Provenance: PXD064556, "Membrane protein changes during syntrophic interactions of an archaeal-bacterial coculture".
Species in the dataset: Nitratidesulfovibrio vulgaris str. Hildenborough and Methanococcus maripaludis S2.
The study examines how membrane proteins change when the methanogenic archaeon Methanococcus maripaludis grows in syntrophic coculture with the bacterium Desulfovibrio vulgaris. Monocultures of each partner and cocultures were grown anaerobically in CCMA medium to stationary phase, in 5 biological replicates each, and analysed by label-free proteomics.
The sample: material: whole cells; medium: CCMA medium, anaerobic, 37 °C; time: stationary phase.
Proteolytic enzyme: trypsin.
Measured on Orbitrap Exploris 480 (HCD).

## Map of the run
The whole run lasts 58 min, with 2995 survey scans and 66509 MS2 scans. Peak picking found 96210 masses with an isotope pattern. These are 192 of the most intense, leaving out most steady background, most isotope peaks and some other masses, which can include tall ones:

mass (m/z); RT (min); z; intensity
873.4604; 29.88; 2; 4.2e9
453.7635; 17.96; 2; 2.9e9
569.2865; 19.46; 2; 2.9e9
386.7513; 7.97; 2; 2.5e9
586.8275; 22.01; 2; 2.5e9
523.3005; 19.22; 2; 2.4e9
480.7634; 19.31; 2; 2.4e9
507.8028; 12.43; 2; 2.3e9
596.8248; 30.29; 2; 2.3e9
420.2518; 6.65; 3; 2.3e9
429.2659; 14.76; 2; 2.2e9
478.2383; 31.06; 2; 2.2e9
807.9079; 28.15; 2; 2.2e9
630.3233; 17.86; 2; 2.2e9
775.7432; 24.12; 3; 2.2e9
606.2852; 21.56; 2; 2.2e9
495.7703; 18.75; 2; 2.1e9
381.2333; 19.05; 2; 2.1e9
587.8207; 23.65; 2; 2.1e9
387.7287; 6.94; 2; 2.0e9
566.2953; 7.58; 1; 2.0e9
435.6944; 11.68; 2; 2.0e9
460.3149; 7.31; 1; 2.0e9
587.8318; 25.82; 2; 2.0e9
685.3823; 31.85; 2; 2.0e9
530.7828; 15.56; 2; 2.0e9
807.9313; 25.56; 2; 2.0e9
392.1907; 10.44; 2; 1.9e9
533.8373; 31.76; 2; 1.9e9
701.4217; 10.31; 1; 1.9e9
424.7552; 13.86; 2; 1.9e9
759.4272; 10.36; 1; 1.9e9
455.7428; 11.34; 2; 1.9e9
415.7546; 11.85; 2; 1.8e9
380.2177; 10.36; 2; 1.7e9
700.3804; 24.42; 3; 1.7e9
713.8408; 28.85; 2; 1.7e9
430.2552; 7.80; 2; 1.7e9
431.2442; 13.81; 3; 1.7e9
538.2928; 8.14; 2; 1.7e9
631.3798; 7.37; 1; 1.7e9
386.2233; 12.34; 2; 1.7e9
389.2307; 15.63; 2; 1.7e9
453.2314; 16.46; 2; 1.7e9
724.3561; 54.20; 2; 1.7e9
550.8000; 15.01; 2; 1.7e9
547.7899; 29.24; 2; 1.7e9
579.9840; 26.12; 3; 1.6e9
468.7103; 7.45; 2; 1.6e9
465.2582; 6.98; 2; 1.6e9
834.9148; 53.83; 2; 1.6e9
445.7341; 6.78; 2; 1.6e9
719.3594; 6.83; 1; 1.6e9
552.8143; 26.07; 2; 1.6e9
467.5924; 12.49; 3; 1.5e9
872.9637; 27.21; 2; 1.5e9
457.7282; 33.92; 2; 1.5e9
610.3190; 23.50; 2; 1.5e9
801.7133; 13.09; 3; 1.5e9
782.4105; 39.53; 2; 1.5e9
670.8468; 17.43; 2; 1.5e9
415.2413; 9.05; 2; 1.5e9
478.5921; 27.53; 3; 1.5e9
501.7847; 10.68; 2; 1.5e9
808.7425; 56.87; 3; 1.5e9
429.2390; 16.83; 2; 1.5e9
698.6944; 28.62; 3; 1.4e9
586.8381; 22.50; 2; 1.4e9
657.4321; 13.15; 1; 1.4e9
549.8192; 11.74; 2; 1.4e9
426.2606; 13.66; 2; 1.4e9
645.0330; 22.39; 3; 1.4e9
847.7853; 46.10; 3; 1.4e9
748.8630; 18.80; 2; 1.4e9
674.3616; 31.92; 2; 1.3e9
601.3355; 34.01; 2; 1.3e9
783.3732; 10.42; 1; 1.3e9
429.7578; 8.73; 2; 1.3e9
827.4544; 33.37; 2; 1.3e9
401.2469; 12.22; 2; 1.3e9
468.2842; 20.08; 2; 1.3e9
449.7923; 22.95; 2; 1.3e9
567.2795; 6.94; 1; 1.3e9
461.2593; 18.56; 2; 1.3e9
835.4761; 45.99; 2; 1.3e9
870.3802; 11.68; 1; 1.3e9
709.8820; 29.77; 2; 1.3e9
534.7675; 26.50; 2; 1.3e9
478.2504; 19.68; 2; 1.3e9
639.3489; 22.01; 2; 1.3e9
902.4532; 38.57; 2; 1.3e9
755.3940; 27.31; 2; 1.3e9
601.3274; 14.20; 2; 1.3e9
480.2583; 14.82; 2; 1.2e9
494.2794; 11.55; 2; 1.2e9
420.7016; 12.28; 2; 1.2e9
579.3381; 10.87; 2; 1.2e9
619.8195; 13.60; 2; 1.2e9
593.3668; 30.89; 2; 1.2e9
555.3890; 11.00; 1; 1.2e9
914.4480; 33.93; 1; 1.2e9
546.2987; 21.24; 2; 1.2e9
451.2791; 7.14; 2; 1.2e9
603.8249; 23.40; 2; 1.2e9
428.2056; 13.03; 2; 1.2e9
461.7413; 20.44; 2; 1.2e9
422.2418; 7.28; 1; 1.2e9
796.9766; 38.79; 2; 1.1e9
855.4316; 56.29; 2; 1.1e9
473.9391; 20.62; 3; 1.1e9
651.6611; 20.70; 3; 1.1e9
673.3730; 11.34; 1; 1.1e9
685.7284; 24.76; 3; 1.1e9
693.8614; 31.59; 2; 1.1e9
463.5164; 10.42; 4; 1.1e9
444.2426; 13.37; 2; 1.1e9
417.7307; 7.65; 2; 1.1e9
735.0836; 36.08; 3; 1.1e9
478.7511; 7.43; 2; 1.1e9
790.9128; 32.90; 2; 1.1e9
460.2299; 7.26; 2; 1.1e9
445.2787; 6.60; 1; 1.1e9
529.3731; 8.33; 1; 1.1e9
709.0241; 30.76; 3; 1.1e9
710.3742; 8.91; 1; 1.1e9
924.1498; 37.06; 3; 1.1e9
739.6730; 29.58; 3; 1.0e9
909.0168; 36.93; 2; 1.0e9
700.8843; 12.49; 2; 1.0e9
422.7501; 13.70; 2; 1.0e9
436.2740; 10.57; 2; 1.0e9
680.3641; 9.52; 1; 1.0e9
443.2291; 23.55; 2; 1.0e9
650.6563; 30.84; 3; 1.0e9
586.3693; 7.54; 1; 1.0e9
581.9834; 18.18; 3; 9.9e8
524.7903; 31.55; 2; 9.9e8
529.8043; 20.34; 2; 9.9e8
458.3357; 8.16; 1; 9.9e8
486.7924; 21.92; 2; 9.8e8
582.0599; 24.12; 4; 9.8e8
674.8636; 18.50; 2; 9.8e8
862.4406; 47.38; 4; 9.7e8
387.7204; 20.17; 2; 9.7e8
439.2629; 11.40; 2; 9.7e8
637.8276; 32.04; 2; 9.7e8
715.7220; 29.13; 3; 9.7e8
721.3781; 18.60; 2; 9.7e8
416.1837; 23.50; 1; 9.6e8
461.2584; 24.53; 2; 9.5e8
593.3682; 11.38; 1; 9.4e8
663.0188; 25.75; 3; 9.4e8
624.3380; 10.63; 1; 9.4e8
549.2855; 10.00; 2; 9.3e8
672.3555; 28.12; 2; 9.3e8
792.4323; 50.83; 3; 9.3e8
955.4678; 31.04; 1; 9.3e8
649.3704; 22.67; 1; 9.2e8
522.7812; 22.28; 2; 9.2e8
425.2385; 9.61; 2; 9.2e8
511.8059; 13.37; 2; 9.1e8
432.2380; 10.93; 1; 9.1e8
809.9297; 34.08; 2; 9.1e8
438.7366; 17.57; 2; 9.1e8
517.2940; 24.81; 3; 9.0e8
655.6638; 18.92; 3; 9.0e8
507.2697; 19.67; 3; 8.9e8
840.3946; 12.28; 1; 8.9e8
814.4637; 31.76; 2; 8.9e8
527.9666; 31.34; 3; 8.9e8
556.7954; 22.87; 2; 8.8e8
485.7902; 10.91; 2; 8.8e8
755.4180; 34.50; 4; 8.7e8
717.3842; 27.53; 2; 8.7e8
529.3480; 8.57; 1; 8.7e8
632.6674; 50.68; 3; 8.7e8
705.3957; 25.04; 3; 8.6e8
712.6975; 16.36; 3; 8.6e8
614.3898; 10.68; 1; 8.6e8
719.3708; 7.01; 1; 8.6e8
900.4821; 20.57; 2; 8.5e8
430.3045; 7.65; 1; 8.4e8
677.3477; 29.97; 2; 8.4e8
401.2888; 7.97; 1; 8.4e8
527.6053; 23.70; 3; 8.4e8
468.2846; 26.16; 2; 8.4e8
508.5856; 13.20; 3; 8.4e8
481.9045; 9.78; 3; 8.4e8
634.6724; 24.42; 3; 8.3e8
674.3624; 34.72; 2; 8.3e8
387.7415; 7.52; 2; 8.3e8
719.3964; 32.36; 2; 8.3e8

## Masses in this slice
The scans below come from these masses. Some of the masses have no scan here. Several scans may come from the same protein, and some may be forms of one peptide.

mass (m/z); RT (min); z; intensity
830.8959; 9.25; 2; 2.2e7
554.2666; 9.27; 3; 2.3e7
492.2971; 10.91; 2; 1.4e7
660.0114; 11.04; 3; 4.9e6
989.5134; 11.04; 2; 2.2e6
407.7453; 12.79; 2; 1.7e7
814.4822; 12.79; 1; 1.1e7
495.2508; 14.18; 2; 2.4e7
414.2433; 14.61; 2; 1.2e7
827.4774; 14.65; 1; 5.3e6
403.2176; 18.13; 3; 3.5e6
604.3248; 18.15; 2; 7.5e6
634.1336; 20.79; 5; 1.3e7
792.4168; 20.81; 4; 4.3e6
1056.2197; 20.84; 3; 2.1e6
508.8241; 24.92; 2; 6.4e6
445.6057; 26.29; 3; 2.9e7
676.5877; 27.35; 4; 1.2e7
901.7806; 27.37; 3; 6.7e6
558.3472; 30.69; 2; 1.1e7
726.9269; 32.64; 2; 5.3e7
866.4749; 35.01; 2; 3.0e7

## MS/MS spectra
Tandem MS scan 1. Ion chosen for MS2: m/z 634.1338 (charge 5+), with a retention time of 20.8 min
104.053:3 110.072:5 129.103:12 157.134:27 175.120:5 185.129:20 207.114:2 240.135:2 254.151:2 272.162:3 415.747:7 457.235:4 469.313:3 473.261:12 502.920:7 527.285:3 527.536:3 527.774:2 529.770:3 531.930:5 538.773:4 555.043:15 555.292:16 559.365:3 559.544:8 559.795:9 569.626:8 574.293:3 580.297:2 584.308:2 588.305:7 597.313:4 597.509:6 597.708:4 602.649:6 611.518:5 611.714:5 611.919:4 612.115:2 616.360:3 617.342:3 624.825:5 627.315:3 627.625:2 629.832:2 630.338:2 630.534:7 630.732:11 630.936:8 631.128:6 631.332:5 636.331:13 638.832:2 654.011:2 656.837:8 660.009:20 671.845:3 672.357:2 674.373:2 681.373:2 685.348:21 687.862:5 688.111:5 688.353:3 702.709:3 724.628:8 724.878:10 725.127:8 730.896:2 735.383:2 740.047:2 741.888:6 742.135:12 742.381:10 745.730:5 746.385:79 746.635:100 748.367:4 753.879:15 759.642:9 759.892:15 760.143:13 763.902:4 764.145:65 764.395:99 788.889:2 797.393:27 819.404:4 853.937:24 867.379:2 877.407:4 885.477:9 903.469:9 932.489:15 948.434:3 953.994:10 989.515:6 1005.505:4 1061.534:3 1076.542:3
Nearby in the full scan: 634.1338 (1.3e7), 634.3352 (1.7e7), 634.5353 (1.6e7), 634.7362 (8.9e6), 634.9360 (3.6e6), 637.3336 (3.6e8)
Candidates, best first:
  IASFLREDEKATVLSHGHTEDRDAVLTR: 99%
Assignments: immonium H = 110.072, a2 = 157.134, y1 = 175.120, b2 = 185.129, b3-H2O = 254.151, b3 = 272.162, y7^2+ = 415.747, y12^3+ = 457.235, y8^2+ = 473.261, y13^3+ = 502.920, y14^3+ = 531.930, y5 = 559.365, y15^3+ = 569.626, y10^2+ = 588.305, y26^5+ = 597.313, y26^5+ M+1 = 597.509, y26^5+ M+2 = 597.708, y16^3+ = 602.649, y27^5+ = 611.518, y27^5+ M+1 = 611.714, y27^5+ M+2 = 611.919, y27^5+ M+3 = 612.115, precursor-H2O^5+ = 630.534, precursor-NH3^5+ = 630.732, precursor-NH3^5+ M+1 = 630.936, y17^3+ = 636.331, y11^2+ = 656.837, y18^3+ = 660.009, b12-H2O^2+ = 672.357, y12^2+ = 685.348, y19^3+ = 702.709, b13^2+ = 730.896, y20^3+ = 745.730, y13^2+ = 753.879, y14^2+ = 797.393, y15^2+ = 853.937, y16^2+ = 903.469, b8 = 932.489, y17^2+ = 953.994, y18^2+ = 989.515, b9 = 1061.534

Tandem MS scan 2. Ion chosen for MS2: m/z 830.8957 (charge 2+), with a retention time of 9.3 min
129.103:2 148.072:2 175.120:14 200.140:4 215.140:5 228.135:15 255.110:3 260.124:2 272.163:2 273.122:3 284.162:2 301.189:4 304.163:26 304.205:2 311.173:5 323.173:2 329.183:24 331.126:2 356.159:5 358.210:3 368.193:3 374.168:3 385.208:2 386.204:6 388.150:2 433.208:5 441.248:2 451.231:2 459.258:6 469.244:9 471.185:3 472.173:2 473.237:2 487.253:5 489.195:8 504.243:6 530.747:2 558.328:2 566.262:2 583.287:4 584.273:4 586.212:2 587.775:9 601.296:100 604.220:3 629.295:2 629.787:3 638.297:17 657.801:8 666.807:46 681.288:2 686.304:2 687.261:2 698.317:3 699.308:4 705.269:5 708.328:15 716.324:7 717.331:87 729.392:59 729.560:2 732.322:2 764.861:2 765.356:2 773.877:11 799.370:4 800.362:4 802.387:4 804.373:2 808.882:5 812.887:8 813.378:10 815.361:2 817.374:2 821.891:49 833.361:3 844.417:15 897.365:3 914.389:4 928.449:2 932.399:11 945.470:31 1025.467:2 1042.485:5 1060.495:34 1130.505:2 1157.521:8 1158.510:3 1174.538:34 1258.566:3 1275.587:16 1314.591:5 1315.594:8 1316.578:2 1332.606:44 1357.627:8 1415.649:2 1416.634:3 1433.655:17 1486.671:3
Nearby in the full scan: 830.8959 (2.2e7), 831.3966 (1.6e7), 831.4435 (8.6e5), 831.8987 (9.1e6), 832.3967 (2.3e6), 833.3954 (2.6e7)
Candidates, best first:
  GGITGTNDTDKPAEER: 99%
Assignments: y1 = 175.120, a3 = 200.140, int. IT = 215.140, b3 = 228.135, int. GTN-H2O = 255.110, int. TGT = 260.124, int. GIT = 272.163, int. GTN = 273.122, a4 = 301.189, y2 = 304.163, b4-H2O = 311.173, b4 = 329.183, int. TND = 331.126, a5 = 358.210, b5-H2O = 368.193, int. TGTN = 374.168, b5 = 386.204, int. GTND = 388.150, y3 = 433.208, a6 = 459.258, b6-H2O = 469.244, y8^2+ = 473.237, b6 = 487.253, y4 = 504.243, b11^2+ = 530.747, b7-H2O = 583.287, b7-NH3 = 584.273, y10^2+ = 587.775, b7 = 601.296, y11-H2O^2+ = 629.295, y11-NH3^2+ = 629.787, y11^2+ = 638.297, y12-H2O^2+ = 657.801, y12^2+ = 666.807, b8-H2O = 698.317, y13-H2O^2+ = 708.328, b8 = 716.324, y13^2+ = 717.331, y6 = 729.392, y14-NH3^2+ = 765.356, y14^2+ = 773.877, y15^2+ = 802.387, b9 = 817.374, precursor-H2O^2+ = 821.891, y7 = 844.417, b10-H2O = 914.389, y8-NH3 = 928.449, b10 = 932.399, y8 = 945.470, b11-H2O = 1042.485, b11 = 1060.495, y10 = 1174.538, y11-NH3 = 1258.566, y11 = 1275.587, y12-H2O = 1314.591, y12-H2O M+1 = 1315.594, y12 = 1332.606, b14 = 1357.627, y13-H2O = 1415.649, y13-NH3 = 1416.634, y13 = 1433.655, b15 = 1486.671

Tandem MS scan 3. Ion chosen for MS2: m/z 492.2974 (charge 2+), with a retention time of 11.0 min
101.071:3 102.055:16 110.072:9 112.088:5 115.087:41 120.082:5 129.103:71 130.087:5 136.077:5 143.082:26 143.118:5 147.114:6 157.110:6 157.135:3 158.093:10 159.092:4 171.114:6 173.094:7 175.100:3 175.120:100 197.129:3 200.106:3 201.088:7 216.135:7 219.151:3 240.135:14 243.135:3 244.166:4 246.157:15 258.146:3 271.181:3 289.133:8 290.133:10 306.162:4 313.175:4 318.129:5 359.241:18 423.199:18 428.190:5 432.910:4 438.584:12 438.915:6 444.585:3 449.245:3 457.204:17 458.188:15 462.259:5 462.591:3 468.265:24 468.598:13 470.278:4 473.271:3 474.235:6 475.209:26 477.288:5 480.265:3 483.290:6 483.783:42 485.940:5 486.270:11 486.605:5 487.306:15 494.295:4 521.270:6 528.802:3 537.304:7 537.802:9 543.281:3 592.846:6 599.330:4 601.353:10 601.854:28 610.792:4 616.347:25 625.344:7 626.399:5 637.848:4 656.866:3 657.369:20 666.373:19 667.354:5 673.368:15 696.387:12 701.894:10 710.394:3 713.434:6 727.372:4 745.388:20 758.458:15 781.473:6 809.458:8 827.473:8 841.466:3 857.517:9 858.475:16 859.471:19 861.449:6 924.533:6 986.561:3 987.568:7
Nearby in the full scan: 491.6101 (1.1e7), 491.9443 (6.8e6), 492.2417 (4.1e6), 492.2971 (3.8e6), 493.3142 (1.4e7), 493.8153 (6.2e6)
Candidates, best first:
  RNSPVAALR: 90%
Assignments: immonium R-NH3 = 112.088, y1-H2O = 157.110, y1-NH3 = 158.093, y1 = 175.120, y2-NH3 = 271.181, b6^2+ = 313.175, y3 = 359.241, precursor-H2O^2+ = 483.290, precursor-NH3^2+ = 483.783, b6 = 625.344, y6 = 626.399, b7 = 696.387, y7 = 713.434, a8 = 781.473, b8 = 809.458, y8 = 827.473
Likely also present: AAEKSKLEEQIAR (3+, m/z 491.61): b2 = 143.082, y2 = 246.157, y5 = 616.347, y6 = 745.388, y7 = 858.475, y8 = 986.561

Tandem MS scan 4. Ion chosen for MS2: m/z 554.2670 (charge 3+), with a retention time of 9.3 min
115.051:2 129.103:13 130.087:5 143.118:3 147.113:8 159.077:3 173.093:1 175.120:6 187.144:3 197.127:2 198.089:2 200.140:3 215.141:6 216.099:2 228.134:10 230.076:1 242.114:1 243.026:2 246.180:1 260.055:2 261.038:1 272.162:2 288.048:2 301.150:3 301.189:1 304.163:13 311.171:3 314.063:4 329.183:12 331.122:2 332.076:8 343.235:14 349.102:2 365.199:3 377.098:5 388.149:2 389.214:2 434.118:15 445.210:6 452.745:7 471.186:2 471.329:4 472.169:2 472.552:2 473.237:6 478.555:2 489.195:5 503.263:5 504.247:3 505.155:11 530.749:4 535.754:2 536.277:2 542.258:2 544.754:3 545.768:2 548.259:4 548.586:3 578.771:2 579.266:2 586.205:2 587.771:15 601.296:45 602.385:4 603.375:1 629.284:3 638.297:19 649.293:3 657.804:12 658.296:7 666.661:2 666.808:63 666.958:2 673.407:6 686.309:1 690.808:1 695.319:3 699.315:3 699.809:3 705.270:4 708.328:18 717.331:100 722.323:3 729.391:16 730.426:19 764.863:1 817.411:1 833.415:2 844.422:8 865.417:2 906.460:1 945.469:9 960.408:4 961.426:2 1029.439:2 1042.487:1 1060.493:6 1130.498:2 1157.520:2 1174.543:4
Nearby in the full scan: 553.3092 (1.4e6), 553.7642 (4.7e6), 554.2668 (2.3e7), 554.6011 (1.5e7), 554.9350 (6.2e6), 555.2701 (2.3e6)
The same neutral mass as scan 2, at another charge and at about the same time. Shared peaks include that scan's y7, y8, y8^2+, y10, y10^2+, y11^2+, y12^2+ and y13^2+.
Candidates, best first:
  GGITGTNDTDKPAEER: 99%
Assignments: b2 = 115.051, int. TG = 159.077, y1 = 175.120, int. IT-CO = 187.144, int. IT-H2O = 197.127, int. TN-H2O = 198.089, a3 = 200.140, int. IT = 215.141, int. TN = 216.099, b3 = 228.134, int. ND = 230.076, int. GIT = 272.162, y5^2+ = 301.150, a4 = 301.189, y2 = 304.163, b4-H2O = 311.171, b4 = 329.183, y6^2+ = 365.199, int. GTND = 388.149, y8^2+ = 473.237, y13^3+ = 478.555, y4 = 504.247, b11^2+ = 530.749, precursor-H2O^3+ = 548.259, precursor-NH3^3+ = 548.586, y10-H2O^2+ = 578.771, y10^2+ = 587.771, b7 = 601.296, y11^2+ = 638.297, y12-H2O^2+ = 657.804, y12-NH3^2+ = 658.296, y12^2+ = 666.808, y13-H2O^2+ = 708.328, y13^2+ = 717.331, y6 = 729.391, y14-H2O^2+ = 764.863, y7 = 844.422, y8 = 945.469, b11-H2O = 1042.487, b11 = 1060.493, y10-NH3 = 1157.520, y10 = 1174.543

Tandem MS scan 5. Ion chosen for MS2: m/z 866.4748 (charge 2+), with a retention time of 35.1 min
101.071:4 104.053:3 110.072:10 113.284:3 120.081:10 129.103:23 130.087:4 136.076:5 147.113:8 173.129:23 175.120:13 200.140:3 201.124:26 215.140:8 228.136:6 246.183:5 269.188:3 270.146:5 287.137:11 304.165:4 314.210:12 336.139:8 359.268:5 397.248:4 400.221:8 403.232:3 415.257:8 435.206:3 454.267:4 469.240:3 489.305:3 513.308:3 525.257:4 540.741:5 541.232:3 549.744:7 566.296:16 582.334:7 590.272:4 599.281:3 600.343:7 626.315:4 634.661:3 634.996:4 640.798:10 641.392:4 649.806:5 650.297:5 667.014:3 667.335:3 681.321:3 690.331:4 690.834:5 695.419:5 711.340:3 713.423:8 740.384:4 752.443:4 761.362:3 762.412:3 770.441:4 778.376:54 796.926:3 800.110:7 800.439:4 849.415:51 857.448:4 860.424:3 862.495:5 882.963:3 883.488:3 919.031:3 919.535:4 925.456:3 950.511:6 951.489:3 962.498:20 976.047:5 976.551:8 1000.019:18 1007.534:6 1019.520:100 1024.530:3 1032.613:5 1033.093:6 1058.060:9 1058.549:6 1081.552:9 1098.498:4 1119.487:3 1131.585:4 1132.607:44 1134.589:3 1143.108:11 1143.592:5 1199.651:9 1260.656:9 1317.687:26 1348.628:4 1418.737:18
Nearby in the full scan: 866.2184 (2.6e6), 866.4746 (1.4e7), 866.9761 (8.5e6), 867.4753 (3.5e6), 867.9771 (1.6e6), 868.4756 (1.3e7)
Candidates, best first:
  SLLTGQLGLAPDYVER: 99%
Assignments: immonium Q = 101.071, immonium Y = 136.076, a2 = 173.129, y1 = 175.120, b2 = 201.124, int. LT = 215.140, y2-NH3 = 287.137, y2 = 304.165, b3 = 314.210, b4-H2O = 397.248, int. LTGQ = 400.221, y3 = 403.232, b4 = 415.257, b5-H2O = 454.267, y4 = 566.296, b6-H2O = 582.334, b6 = 600.343, y5 = 681.321, b7-H2O = 695.419, b7 = 713.423, b8 = 770.441, y6 = 778.376, y7 = 849.415, y8 = 962.498, y9 = 1019.520, y10 = 1132.607, y11 = 1260.656, y12 = 1317.687, y13 = 1418.737

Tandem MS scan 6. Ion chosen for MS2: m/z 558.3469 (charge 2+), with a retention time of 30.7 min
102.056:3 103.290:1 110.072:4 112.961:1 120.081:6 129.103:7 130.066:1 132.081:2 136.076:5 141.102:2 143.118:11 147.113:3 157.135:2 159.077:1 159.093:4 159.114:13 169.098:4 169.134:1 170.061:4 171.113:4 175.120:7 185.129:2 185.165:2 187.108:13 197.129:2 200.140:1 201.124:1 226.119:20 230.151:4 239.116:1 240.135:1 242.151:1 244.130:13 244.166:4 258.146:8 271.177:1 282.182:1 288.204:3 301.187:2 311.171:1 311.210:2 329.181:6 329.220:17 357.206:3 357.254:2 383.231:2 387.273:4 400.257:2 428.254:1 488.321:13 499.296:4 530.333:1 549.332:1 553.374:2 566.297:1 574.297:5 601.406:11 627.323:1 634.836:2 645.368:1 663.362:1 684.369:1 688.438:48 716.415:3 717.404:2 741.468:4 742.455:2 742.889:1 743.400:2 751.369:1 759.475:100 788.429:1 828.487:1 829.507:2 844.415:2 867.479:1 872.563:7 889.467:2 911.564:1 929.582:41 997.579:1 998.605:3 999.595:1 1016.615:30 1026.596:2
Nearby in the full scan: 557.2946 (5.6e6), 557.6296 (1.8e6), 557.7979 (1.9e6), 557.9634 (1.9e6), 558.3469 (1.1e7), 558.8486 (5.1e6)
Candidates, best first:
  VSGIASLTVLR: 99%
Assignments: int. GI-CO = 143.118, int. IA-CO = 157.135, int. AS = 159.077, a2 = 159.114, b2-H2O = 169.098, int. GI = 171.113, y1 = 175.120, int. IA = 185.129, b2 = 187.108, int. SL = 201.124, b3-H2O = 226.119, int. SGI-H2O = 240.135, int. GIA = 242.151, b3 = 244.130, int. SGI = 258.146, y2-NH3 = 271.177, y2 = 288.204, int. SGIA = 329.181, y3 = 387.273, a5 = 400.257, b5 = 428.254, y4 = 488.321, y5 = 601.406, y6 = 688.438, y7-H2O = 741.468, y7-NH3 = 742.455, y7 = 759.475, b9 = 828.487, y8 = 872.563, y9-H2O = 911.564, y9 = 929.582, y10-H2O = 998.605, y10-NH3 = 999.595, y10 = 1016.615

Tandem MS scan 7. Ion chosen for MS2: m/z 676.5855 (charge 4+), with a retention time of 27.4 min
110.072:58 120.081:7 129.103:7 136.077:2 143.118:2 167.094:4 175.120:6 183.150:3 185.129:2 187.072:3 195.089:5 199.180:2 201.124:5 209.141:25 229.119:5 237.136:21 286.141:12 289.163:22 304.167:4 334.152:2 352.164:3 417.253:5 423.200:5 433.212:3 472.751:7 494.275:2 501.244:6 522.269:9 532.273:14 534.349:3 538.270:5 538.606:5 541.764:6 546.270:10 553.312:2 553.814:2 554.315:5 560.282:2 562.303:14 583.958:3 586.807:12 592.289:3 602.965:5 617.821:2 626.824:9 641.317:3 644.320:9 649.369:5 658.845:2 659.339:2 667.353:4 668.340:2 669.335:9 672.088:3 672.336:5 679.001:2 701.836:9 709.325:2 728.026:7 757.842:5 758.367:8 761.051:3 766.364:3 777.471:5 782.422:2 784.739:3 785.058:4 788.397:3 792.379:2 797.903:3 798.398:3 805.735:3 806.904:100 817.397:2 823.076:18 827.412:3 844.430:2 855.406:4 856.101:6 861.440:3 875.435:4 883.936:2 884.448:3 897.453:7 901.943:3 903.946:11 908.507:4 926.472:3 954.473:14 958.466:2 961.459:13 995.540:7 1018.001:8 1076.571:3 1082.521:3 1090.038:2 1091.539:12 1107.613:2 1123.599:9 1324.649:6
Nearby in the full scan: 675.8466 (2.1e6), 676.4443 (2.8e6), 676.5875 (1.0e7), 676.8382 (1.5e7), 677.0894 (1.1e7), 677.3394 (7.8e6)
Candidates, best first:
  HVDAVFLDGHPIDDIDRTSVPDGGR: 99%
Assignments: immonium H = 110.072, immonium F = 120.081, int. GH-CO = 167.094, y1 = 175.120, int. DA = 187.072, int. GH = 195.089, int. LD-CO = 201.124, a2 = 209.141, int. LD = 229.119, b2 = 237.136, int. VDA = 286.141, y3 = 289.163, b3-H2O = 334.152, b3 = 352.164, b4 = 423.200, int. DAVF = 433.212, y9^2+ = 472.751, a5 = 494.275, y5 = 501.244, b5 = 522.269, y15^3+ = 538.270, y15^3+ M+1 = 538.606, b10^2+ = 546.270, y16^3+ = 583.958, y11^2+ = 586.807, y17^3+ = 602.965, y12^2+ = 644.320, b6 = 669.335, precursor-H2O^4+ = 672.088, precursor-NH3^4+ = 672.336, y19^3+ = 679.001, y13^2+ = 701.836, y20^3+ = 728.026, y21^3+ = 761.051, b14^2+ = 766.364, b7 = 782.422, y8 = 788.397, y15-H2O^2+ = 797.903, y15-NH3^2+ = 798.398, b22^3+ = 805.735, y15^2+ = 806.904, y23^3+ = 823.076, y24^3+ = 856.101, y16^2+ = 875.435, b8 = 897.453, y17^2+ = 903.946, a9 = 926.472, b9 = 954.473, b17^2+ = 958.466, y18^2+ = 961.459, y19^2+ = 1018.001, y20-H2O^2+ = 1082.521, b10 = 1091.539

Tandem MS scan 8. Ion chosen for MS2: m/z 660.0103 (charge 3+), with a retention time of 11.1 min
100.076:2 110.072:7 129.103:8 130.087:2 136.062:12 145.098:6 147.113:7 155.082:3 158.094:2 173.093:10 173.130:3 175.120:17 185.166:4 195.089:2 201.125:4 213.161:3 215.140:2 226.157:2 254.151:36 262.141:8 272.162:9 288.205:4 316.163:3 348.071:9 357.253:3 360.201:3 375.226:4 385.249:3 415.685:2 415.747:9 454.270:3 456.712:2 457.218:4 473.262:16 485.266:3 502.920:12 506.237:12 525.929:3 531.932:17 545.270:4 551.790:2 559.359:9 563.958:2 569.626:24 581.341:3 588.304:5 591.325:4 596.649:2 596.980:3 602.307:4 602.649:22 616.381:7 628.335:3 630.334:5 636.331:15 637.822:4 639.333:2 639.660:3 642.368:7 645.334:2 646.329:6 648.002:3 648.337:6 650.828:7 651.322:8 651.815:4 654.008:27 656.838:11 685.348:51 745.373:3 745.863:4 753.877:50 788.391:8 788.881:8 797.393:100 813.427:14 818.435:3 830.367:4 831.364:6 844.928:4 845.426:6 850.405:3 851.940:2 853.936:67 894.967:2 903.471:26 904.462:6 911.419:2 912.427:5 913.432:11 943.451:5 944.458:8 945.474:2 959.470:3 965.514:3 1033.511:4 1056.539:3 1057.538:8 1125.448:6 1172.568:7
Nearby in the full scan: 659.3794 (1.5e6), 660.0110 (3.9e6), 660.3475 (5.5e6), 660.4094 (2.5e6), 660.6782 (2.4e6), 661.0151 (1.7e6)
Compared with scan 1, the neutral mass is about 1188.62 Da lighter. Recurring here: that scan's y12^2+, y13^2+, y14^2+, y15^2+, y15^3+, y16^2+, y16^3+ and y17^3+.
Candidates, best first:
  ATVLSHGHTEDRDAVLTR: 99%
Assignments: immonium H = 110.072, a2 = 145.098, b2-H2O = 155.082, y1-NH3 = 158.094, b2 = 173.093, int. TV-CO = 173.130, y1 = 175.120, int. VL-CO = 185.166, int. HG = 195.089, int. TV = 201.125, int. VL = 213.161, int. LT = 215.140, b3-H2O = 254.151, b3 = 272.162, a4 = 357.253, b4 = 385.249, y7^2+ = 415.747, b5-H2O = 454.270, y8^2+ = 473.262, y5 = 559.359, y15^3+ = 569.626, y10^2+ = 588.304, b6-H2O = 591.325, y16^3+ = 602.649, y17^3+ = 636.331, precursor-H2O^3+ = 654.008, y11^2+ = 656.838, y12^2+ = 685.348, b14^2+ = 745.863, y13^2+ = 753.877, y14-H2O^2+ = 788.391, y14-NH3^2+ = 788.881, y14^2+ = 797.393, y15-H2O^2+ = 844.928, y15-NH3^2+ = 845.426, b16^2+ = 851.940, y15^2+ = 853.936, y16^2+ = 903.471, b9 = 904.462, y17-NH3^2+ = 945.474, b10 = 1033.511, y9-H2O = 1056.539, y9-NH3 = 1057.538

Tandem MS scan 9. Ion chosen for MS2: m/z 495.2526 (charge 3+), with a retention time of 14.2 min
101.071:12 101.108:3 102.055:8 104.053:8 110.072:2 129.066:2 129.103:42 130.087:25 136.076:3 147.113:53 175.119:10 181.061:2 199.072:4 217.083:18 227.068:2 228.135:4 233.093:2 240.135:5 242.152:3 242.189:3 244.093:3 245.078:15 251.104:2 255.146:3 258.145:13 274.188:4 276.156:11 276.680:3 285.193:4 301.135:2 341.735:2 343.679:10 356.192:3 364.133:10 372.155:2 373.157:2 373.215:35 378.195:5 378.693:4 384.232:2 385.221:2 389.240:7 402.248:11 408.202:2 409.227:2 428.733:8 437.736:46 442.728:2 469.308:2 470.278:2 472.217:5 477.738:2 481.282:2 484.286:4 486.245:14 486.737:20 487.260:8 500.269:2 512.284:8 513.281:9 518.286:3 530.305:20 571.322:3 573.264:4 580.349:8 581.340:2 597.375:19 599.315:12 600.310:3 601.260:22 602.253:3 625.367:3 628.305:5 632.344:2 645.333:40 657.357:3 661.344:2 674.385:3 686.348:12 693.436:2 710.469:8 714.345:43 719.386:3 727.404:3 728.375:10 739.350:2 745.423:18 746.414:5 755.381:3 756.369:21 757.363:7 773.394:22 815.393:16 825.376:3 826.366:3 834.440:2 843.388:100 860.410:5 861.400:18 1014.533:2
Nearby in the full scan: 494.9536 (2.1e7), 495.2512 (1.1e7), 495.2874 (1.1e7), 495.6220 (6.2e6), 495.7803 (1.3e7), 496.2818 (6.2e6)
Candidates, best first: no peptide assigned
Part of the spectrum fits: LKVQGAIQDQQVR (3+, m/z 494.95): y1 = 175.119, b2 = 242.189, y2 = 274.188, y3 = 402.248, y4 = 530.305, b6 = 597.375, y5 = 645.333, y6 = 773.394, y9 = 1014.533

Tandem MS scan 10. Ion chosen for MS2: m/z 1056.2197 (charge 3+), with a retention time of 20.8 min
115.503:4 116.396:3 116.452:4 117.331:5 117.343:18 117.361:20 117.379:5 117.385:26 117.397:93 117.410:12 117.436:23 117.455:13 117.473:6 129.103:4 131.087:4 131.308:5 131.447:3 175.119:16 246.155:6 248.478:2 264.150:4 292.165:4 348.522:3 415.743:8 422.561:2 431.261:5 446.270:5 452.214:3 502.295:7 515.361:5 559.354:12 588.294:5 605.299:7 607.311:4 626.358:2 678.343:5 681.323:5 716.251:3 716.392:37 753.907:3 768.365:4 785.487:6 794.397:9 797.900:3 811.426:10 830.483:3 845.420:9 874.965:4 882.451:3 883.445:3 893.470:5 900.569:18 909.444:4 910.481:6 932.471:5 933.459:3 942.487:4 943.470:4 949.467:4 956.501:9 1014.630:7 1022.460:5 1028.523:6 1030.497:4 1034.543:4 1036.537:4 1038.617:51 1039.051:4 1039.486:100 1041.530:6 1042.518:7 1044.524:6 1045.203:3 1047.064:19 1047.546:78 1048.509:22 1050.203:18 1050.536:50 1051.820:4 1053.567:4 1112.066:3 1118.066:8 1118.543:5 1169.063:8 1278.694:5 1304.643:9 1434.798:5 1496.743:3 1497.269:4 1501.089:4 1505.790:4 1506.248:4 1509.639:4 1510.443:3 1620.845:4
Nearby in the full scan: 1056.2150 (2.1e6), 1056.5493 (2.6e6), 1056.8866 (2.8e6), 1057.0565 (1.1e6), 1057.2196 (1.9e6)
Same neutral mass as scan 1, in a different charge state and at about the same time. The peaks in common include scan 1's b8, y1, y5, y7^2+ and y10^2+.
Candidates, best first:
  IASFLREDEKATVLSHGHTEDRDAVLTR: 60%
Assignments: y1 = 175.119, y7^2+ = 415.743, y5 = 559.354, y10^2+ = 588.294, y7 = 830.483, y15-NH3^2+ = 845.420, b8 = 932.471, y19-H2O^2+ = 1044.524, precursor-H2O^3+ = 1050.203, precursor-NH3^3+ = 1050.536, y19^2+ = 1053.567, y20^2+ = 1118.066, b21^2+ = 1169.063, b23^2+ = 1304.643, b27^2+ = 1496.743

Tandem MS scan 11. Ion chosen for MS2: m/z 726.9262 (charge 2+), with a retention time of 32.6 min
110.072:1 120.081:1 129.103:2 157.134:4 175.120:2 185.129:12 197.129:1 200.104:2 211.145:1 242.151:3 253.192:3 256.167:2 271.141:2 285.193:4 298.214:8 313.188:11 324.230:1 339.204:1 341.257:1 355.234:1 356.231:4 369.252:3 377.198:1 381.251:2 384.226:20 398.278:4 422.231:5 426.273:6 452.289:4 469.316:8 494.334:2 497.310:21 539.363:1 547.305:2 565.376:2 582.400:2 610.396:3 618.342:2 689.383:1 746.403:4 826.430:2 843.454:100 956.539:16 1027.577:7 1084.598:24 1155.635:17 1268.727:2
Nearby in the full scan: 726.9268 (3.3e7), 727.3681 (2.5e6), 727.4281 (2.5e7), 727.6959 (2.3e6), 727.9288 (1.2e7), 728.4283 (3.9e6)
Candidates, best first:
  IAIAGALPGAAGIAMR: 99%
Assignments: a2 = 157.134, y1 = 175.120, b2 = 185.129, int. AGA = 200.104, int. LP = 211.145, int. IAG = 242.151, int. AIA = 256.167, b3 = 298.214, int. AIAG = 313.188, int. GALP = 339.204, a4 = 341.257, b4 = 369.252, y3 = 377.198, a5 = 398.278, y9^2+ = 422.231, b5 = 426.273, a6 = 469.316, b6 = 497.310, y5 = 547.305, a7 = 582.400, b7 = 610.396, y6 = 618.342, y7 = 689.383, y8 = 746.403, y9-NH3 = 826.430, y9 = 843.454, y10 = 956.539, y11 = 1027.577, y12 = 1084.598, y13 = 1155.635, y14 = 1268.727

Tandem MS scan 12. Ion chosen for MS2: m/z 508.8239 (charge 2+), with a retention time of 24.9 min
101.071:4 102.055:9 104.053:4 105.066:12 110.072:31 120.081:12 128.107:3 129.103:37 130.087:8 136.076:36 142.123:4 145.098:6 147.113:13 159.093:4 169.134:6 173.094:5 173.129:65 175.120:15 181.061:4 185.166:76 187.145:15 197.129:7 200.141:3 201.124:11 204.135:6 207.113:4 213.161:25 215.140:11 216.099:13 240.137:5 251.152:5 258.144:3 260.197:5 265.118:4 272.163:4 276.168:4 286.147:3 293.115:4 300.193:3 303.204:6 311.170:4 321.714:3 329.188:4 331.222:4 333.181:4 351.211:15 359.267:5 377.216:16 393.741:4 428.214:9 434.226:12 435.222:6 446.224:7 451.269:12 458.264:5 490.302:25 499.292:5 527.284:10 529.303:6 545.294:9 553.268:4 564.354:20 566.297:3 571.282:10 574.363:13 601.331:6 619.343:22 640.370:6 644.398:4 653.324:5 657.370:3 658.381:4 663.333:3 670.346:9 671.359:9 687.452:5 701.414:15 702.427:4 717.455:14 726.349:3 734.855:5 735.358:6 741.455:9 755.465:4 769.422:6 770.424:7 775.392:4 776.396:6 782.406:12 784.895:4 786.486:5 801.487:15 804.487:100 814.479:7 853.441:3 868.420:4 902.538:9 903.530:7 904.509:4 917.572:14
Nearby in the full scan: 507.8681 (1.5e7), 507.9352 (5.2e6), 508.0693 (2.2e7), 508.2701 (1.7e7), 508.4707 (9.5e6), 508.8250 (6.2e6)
Candidates, best first:
  VLSGTSLVLK: 99%
Assignments: y1-H2O = 129.103, y1-NH3 = 130.087, y1 = 147.113, a2 = 185.166, b2 = 213.161, int. LSG-H2O = 240.137, int. LSG = 258.144, y2 = 260.197, b3 = 300.193, y6-H2O^2+ = 321.714, y3 = 359.267, y8-H2O^2+ = 393.741, b5 = 458.264, b6-H2O = 527.284, b6 = 545.294, b7-H2O = 640.370, b7 = 658.381, y7 = 717.455, y8 = 804.487, y9 = 917.572
Likely also present: SLSQMLRHDLEKNDVVVHTGEK (5+, m/z 507.87): b2 = 201.124, y3 = 333.181, y4 = 434.226, y5 = 571.282, y7 = 769.422

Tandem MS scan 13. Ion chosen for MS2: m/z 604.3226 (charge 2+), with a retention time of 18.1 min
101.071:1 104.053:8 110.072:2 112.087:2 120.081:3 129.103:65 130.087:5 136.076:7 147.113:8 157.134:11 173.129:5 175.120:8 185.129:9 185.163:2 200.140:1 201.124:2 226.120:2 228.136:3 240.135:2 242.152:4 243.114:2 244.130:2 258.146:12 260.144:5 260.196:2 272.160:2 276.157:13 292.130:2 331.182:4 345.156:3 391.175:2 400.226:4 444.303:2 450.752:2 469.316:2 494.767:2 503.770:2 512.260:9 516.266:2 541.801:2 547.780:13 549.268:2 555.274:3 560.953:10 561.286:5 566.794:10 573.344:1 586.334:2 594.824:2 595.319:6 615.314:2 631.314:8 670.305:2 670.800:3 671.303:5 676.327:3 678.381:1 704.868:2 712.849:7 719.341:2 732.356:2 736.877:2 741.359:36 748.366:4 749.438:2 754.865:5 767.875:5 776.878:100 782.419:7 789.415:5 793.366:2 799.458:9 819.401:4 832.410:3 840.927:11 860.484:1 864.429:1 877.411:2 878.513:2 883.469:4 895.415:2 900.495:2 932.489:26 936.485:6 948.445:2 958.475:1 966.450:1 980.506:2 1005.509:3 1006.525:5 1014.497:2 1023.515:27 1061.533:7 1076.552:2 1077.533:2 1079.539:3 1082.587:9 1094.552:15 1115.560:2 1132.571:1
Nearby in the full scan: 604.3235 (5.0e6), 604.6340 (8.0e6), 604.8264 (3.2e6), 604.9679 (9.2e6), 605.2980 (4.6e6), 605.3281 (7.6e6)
Against scan 1, this peptide measures about 1959.00 Da lighter. The peaks in common include scan 1's b2, b3, b8 and b9.
Candidates, best first:
  IASFLREDEK: 99%
Assignments: immonium R-NH3 = 112.087, immonium F = 120.081, y1-H2O = 129.103, y1-NH3 = 130.087, y1 = 147.113, a2 = 157.134, b2 = 185.129, y2-H2O = 258.146, b3 = 272.160, y2 = 276.157, b7-H2O^2+ = 400.226, y8^2+ = 512.260, y9^2+ = 547.780, precursor-H2O^2+ = 595.319, y5 = 676.327, y6 = 789.415, b7-H2O = 799.458, b8 = 932.489, y7 = 936.485, y8-H2O = 1005.509, y8 = 1023.515, b9 = 1061.533, y9-H2O = 1076.552, y9-NH3 = 1077.533, y9 = 1094.552

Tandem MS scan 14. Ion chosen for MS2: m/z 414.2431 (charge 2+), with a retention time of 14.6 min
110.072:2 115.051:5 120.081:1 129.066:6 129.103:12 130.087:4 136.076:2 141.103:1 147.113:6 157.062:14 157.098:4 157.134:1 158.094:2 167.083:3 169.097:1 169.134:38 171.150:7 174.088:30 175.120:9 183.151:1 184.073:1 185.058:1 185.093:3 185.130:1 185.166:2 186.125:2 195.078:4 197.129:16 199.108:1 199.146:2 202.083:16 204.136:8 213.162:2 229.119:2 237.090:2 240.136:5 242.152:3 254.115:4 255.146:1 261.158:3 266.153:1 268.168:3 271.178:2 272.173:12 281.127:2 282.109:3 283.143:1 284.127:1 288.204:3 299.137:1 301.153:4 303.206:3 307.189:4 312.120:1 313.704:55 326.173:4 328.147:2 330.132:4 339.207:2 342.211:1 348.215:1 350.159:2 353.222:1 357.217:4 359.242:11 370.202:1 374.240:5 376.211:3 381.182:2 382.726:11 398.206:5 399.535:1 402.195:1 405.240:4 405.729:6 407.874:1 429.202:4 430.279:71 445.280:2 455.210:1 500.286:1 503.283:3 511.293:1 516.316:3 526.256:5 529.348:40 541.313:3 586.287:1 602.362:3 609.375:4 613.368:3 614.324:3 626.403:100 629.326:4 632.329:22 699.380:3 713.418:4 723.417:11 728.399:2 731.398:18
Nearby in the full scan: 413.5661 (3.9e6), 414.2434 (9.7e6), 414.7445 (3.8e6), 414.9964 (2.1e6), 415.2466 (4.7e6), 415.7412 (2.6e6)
Compared with scan 3, this peptide measures about 156.11 Da lighter. Recurring here: that scan's y1, y3 and y6.
Candidates, best first:
  NSPVAALR: 99%
Assignments: int. SP-CO = 157.098, int. AL-CO = 157.134, y1-NH3 = 158.094, int. SP-H2O = 167.083, int. PV-CO = 169.134, a2 = 174.088, y1 = 175.120, b2-H2O = 184.073, b2-NH3 = 185.058, int. SP = 185.093, int. AL = 185.130, int. PV = 197.129, b2 = 202.083, int. VAA = 242.152, int. PVA = 268.168, y2-NH3 = 271.178, b3-H2O = 281.127, b3-NH3 = 282.109, y2 = 288.204, b3 = 299.137, y6^2+ = 313.704, int. PVAA = 339.207, y7-H2O^2+ = 348.215, y7^2+ = 357.217, y3 = 359.242, b4-NH3 = 381.182, b4 = 398.206, precursor-H2O^2+ = 405.240, precursor-NH3^2+ = 405.729, y4 = 430.279, y5 = 529.348, y6-NH3 = 609.375, y6 = 626.403

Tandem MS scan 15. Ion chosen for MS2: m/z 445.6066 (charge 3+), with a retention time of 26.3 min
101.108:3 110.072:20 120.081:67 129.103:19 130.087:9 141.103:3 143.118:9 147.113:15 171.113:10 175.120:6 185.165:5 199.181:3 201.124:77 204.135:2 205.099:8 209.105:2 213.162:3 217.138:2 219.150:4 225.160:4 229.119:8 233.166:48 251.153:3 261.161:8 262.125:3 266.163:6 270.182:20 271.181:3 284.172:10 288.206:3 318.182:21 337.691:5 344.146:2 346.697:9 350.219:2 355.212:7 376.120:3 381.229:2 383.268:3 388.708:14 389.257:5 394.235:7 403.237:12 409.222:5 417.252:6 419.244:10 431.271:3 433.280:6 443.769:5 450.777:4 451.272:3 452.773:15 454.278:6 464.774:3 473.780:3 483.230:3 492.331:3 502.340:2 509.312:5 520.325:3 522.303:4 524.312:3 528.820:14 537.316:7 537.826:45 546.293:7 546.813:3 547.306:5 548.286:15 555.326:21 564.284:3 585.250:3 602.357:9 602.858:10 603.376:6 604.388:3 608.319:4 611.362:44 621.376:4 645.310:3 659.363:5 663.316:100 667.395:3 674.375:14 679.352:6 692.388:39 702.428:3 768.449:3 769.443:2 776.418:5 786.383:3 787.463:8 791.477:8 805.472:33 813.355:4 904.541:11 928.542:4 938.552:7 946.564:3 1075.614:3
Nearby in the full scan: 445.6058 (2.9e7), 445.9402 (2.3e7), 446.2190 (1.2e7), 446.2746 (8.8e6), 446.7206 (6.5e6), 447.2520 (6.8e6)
Candidates, best first:
  IFGLVLHTVAHK: 99%
Assignments: immonium K = 101.108, immonium H = 110.072, immonium F = 120.081, y1-H2O = 129.103, y1-NH3 = 130.087, int. GL-CO = 143.118, y1 = 147.113, int. GL = 171.113, int. LV-CO = 185.165, int. TV = 201.124, int. FG = 205.099, int. AH = 209.105, int. LV = 213.162, a2 = 233.166, int. LH = 251.153, b2 = 261.161, y2-H2O = 266.163, int. GLV = 270.182, y2 = 284.172, b3 = 318.182, y6-H2O^2+ = 337.691, y6^2+ = 346.697, int. VLH = 350.219, y3 = 355.212, int. GLVL = 383.268, y7-H2O^2+ = 394.235, y7^2+ = 403.237, int. HTVA = 409.222, int. FGLV = 417.252, b4 = 431.271, y8-H2O^2+ = 443.769, y8^2+ = 452.773, y4 = 454.278, y9^2+ = 509.312, y10-H2O^2+ = 528.820, y5-H2O = 537.316, y10^2+ = 537.826, y5 = 555.326, y11-H2O^2+ = 602.357, y11-H2O^2+ M+1 = 602.858, y11^2+ = 611.362, y6-H2O = 674.375, y6 = 692.388, y7-H2O = 787.463, y7 = 805.472, y8 = 904.541
Likely also present: DIDEMLR (2+, m/z 446.22): y1 = 175.120, b2 = 229.119, y2 = 288.206, b3 = 344.146, y3 = 419.244, y4 = 548.286, y5 = 663.316

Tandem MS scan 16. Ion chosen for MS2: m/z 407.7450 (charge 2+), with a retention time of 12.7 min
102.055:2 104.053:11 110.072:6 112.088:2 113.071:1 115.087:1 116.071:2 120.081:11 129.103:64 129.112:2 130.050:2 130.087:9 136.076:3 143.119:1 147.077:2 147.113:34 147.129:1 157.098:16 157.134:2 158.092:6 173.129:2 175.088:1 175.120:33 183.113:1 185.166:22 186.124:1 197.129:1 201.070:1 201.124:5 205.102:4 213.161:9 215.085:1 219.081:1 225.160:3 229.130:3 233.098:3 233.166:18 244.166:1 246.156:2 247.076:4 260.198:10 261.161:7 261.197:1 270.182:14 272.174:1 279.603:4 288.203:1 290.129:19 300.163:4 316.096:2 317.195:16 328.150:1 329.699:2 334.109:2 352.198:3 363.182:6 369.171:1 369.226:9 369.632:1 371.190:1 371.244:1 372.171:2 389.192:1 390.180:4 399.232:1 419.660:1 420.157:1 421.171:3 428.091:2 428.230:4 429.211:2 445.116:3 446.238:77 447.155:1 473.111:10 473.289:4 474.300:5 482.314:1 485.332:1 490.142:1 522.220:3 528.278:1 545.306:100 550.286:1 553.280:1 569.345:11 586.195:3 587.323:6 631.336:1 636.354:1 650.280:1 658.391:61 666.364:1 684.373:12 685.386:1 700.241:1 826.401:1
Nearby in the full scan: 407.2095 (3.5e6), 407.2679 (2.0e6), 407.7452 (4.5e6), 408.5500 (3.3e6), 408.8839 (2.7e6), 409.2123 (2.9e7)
Candidates, best first:
  GVIVEAAR: 99%
Assignments: immonium E = 102.055, immonium R-NH3 = 112.088, a2 = 129.103, b2 = 157.098, y1-NH3 = 158.092, y1 = 175.120, int. VI-CO = 185.166, int. VI = 213.161, y2-NH3 = 229.130, y2 = 246.156, b3 = 270.182, y3 = 317.195, y6^2+ = 329.699, precursor-NH3^2+ = 399.232, y4-H2O = 428.230, y4-NH3 = 429.211, y4 = 446.238, y5-NH3 = 528.278, y5 = 545.306, y6 = 658.391
Likely also present: MDSLPPR (2+, m/z 408.21): b2 = 247.076, y2 = 272.174, b3 = 334.109, y3 = 369.226, y4 = 482.314, y5 = 569.345, y6 = 684.373

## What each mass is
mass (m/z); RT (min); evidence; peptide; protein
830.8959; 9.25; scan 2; GGITGTNDTDKPAEER; Uncharacterized protein (Q72CV6)
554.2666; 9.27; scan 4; GGITGTNDTDKPAEER; Uncharacterized protein (Q72CV6)
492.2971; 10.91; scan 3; RNSPVAALR; Uncharacterized protein (Q72CV6)
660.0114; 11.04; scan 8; ATVLSHGHTEDRDAVLTR; Uncharacterized protein (Q72CV6)
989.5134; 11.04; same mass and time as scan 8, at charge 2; ATVLSHGHTEDRDAVLTR; Uncharacterized protein (Q72CV6)
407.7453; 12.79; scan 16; GVIVEAAR; Uncharacterized protein (Q72CV6)
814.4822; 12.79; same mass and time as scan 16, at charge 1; GVIVEAAR; Uncharacterized protein (Q72CV6)
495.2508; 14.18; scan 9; unassigned; -
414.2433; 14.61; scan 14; NSPVAALR; Uncharacterized protein (Q72CV6)
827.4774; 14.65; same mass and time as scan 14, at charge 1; NSPVAALR; Uncharacterized protein (Q72CV6)
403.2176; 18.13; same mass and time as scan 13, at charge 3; IASFLREDEK; Uncharacterized protein (Q72CV6)
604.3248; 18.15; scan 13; IASFLREDEK; Uncharacterized protein (Q72CV6)
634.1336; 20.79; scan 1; IASFLREDEKATVLSHGHTEDRDAVLTR; Uncharacterized protein (Q72CV6)
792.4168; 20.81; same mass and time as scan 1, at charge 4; IASFLREDEKATVLSHGHTEDRDAVLTR; Uncharacterized protein (Q72CV6)
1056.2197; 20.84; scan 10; IASFLREDEKATVLSHGHTEDRDAVLTR (uncertain); Uncharacterized protein (Q72CV6), if the peptide is right
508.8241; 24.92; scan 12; VLSGTSLVLK; Iron-sulfur cluster-binding protein (Q728Q9)
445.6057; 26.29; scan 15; IFGLVLHTVAHK; Uncharacterized protein (Q72CV6)
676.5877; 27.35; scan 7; HVDAVFLDGHPIDDIDRTSVPDGGR; Uncharacterized protein (Q72CV6)
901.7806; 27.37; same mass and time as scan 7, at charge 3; HVDAVFLDGHPIDDIDRTSVPDGGR; Uncharacterized protein (Q72CV6)
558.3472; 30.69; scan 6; VSGIASLTVLR; Iron-sulfur cluster-binding protein (Q728Q9)
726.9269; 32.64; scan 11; IAIAGALPGAAGIAMR; Uncharacterized protein (Q72CV6)
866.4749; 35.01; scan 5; SLLTGQLGLAPDYVER; Uncharacterized protein (Q72CV6)

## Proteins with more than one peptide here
- Scans 1, 2, 3, 4, 5, 7, 8, 11, 13, 14, 15 and 16: 11 peptides of Uncharacterized protein (DVU_1177, Q72CV6, Nitratidesulfovibrio vulgaris). These scans cover residues 54-135, 142-153 and 158-193 of its 220 residues. Scan 10 may belong here too.
- Scans 6 and 12: 2 peptides of Iron-sulfur cluster-binding protein (DVU_2544, Q728Q9, Nitratidesulfovibrio vulgaris). These scans cover residues 215-225 and 243-252 of its 271 residues.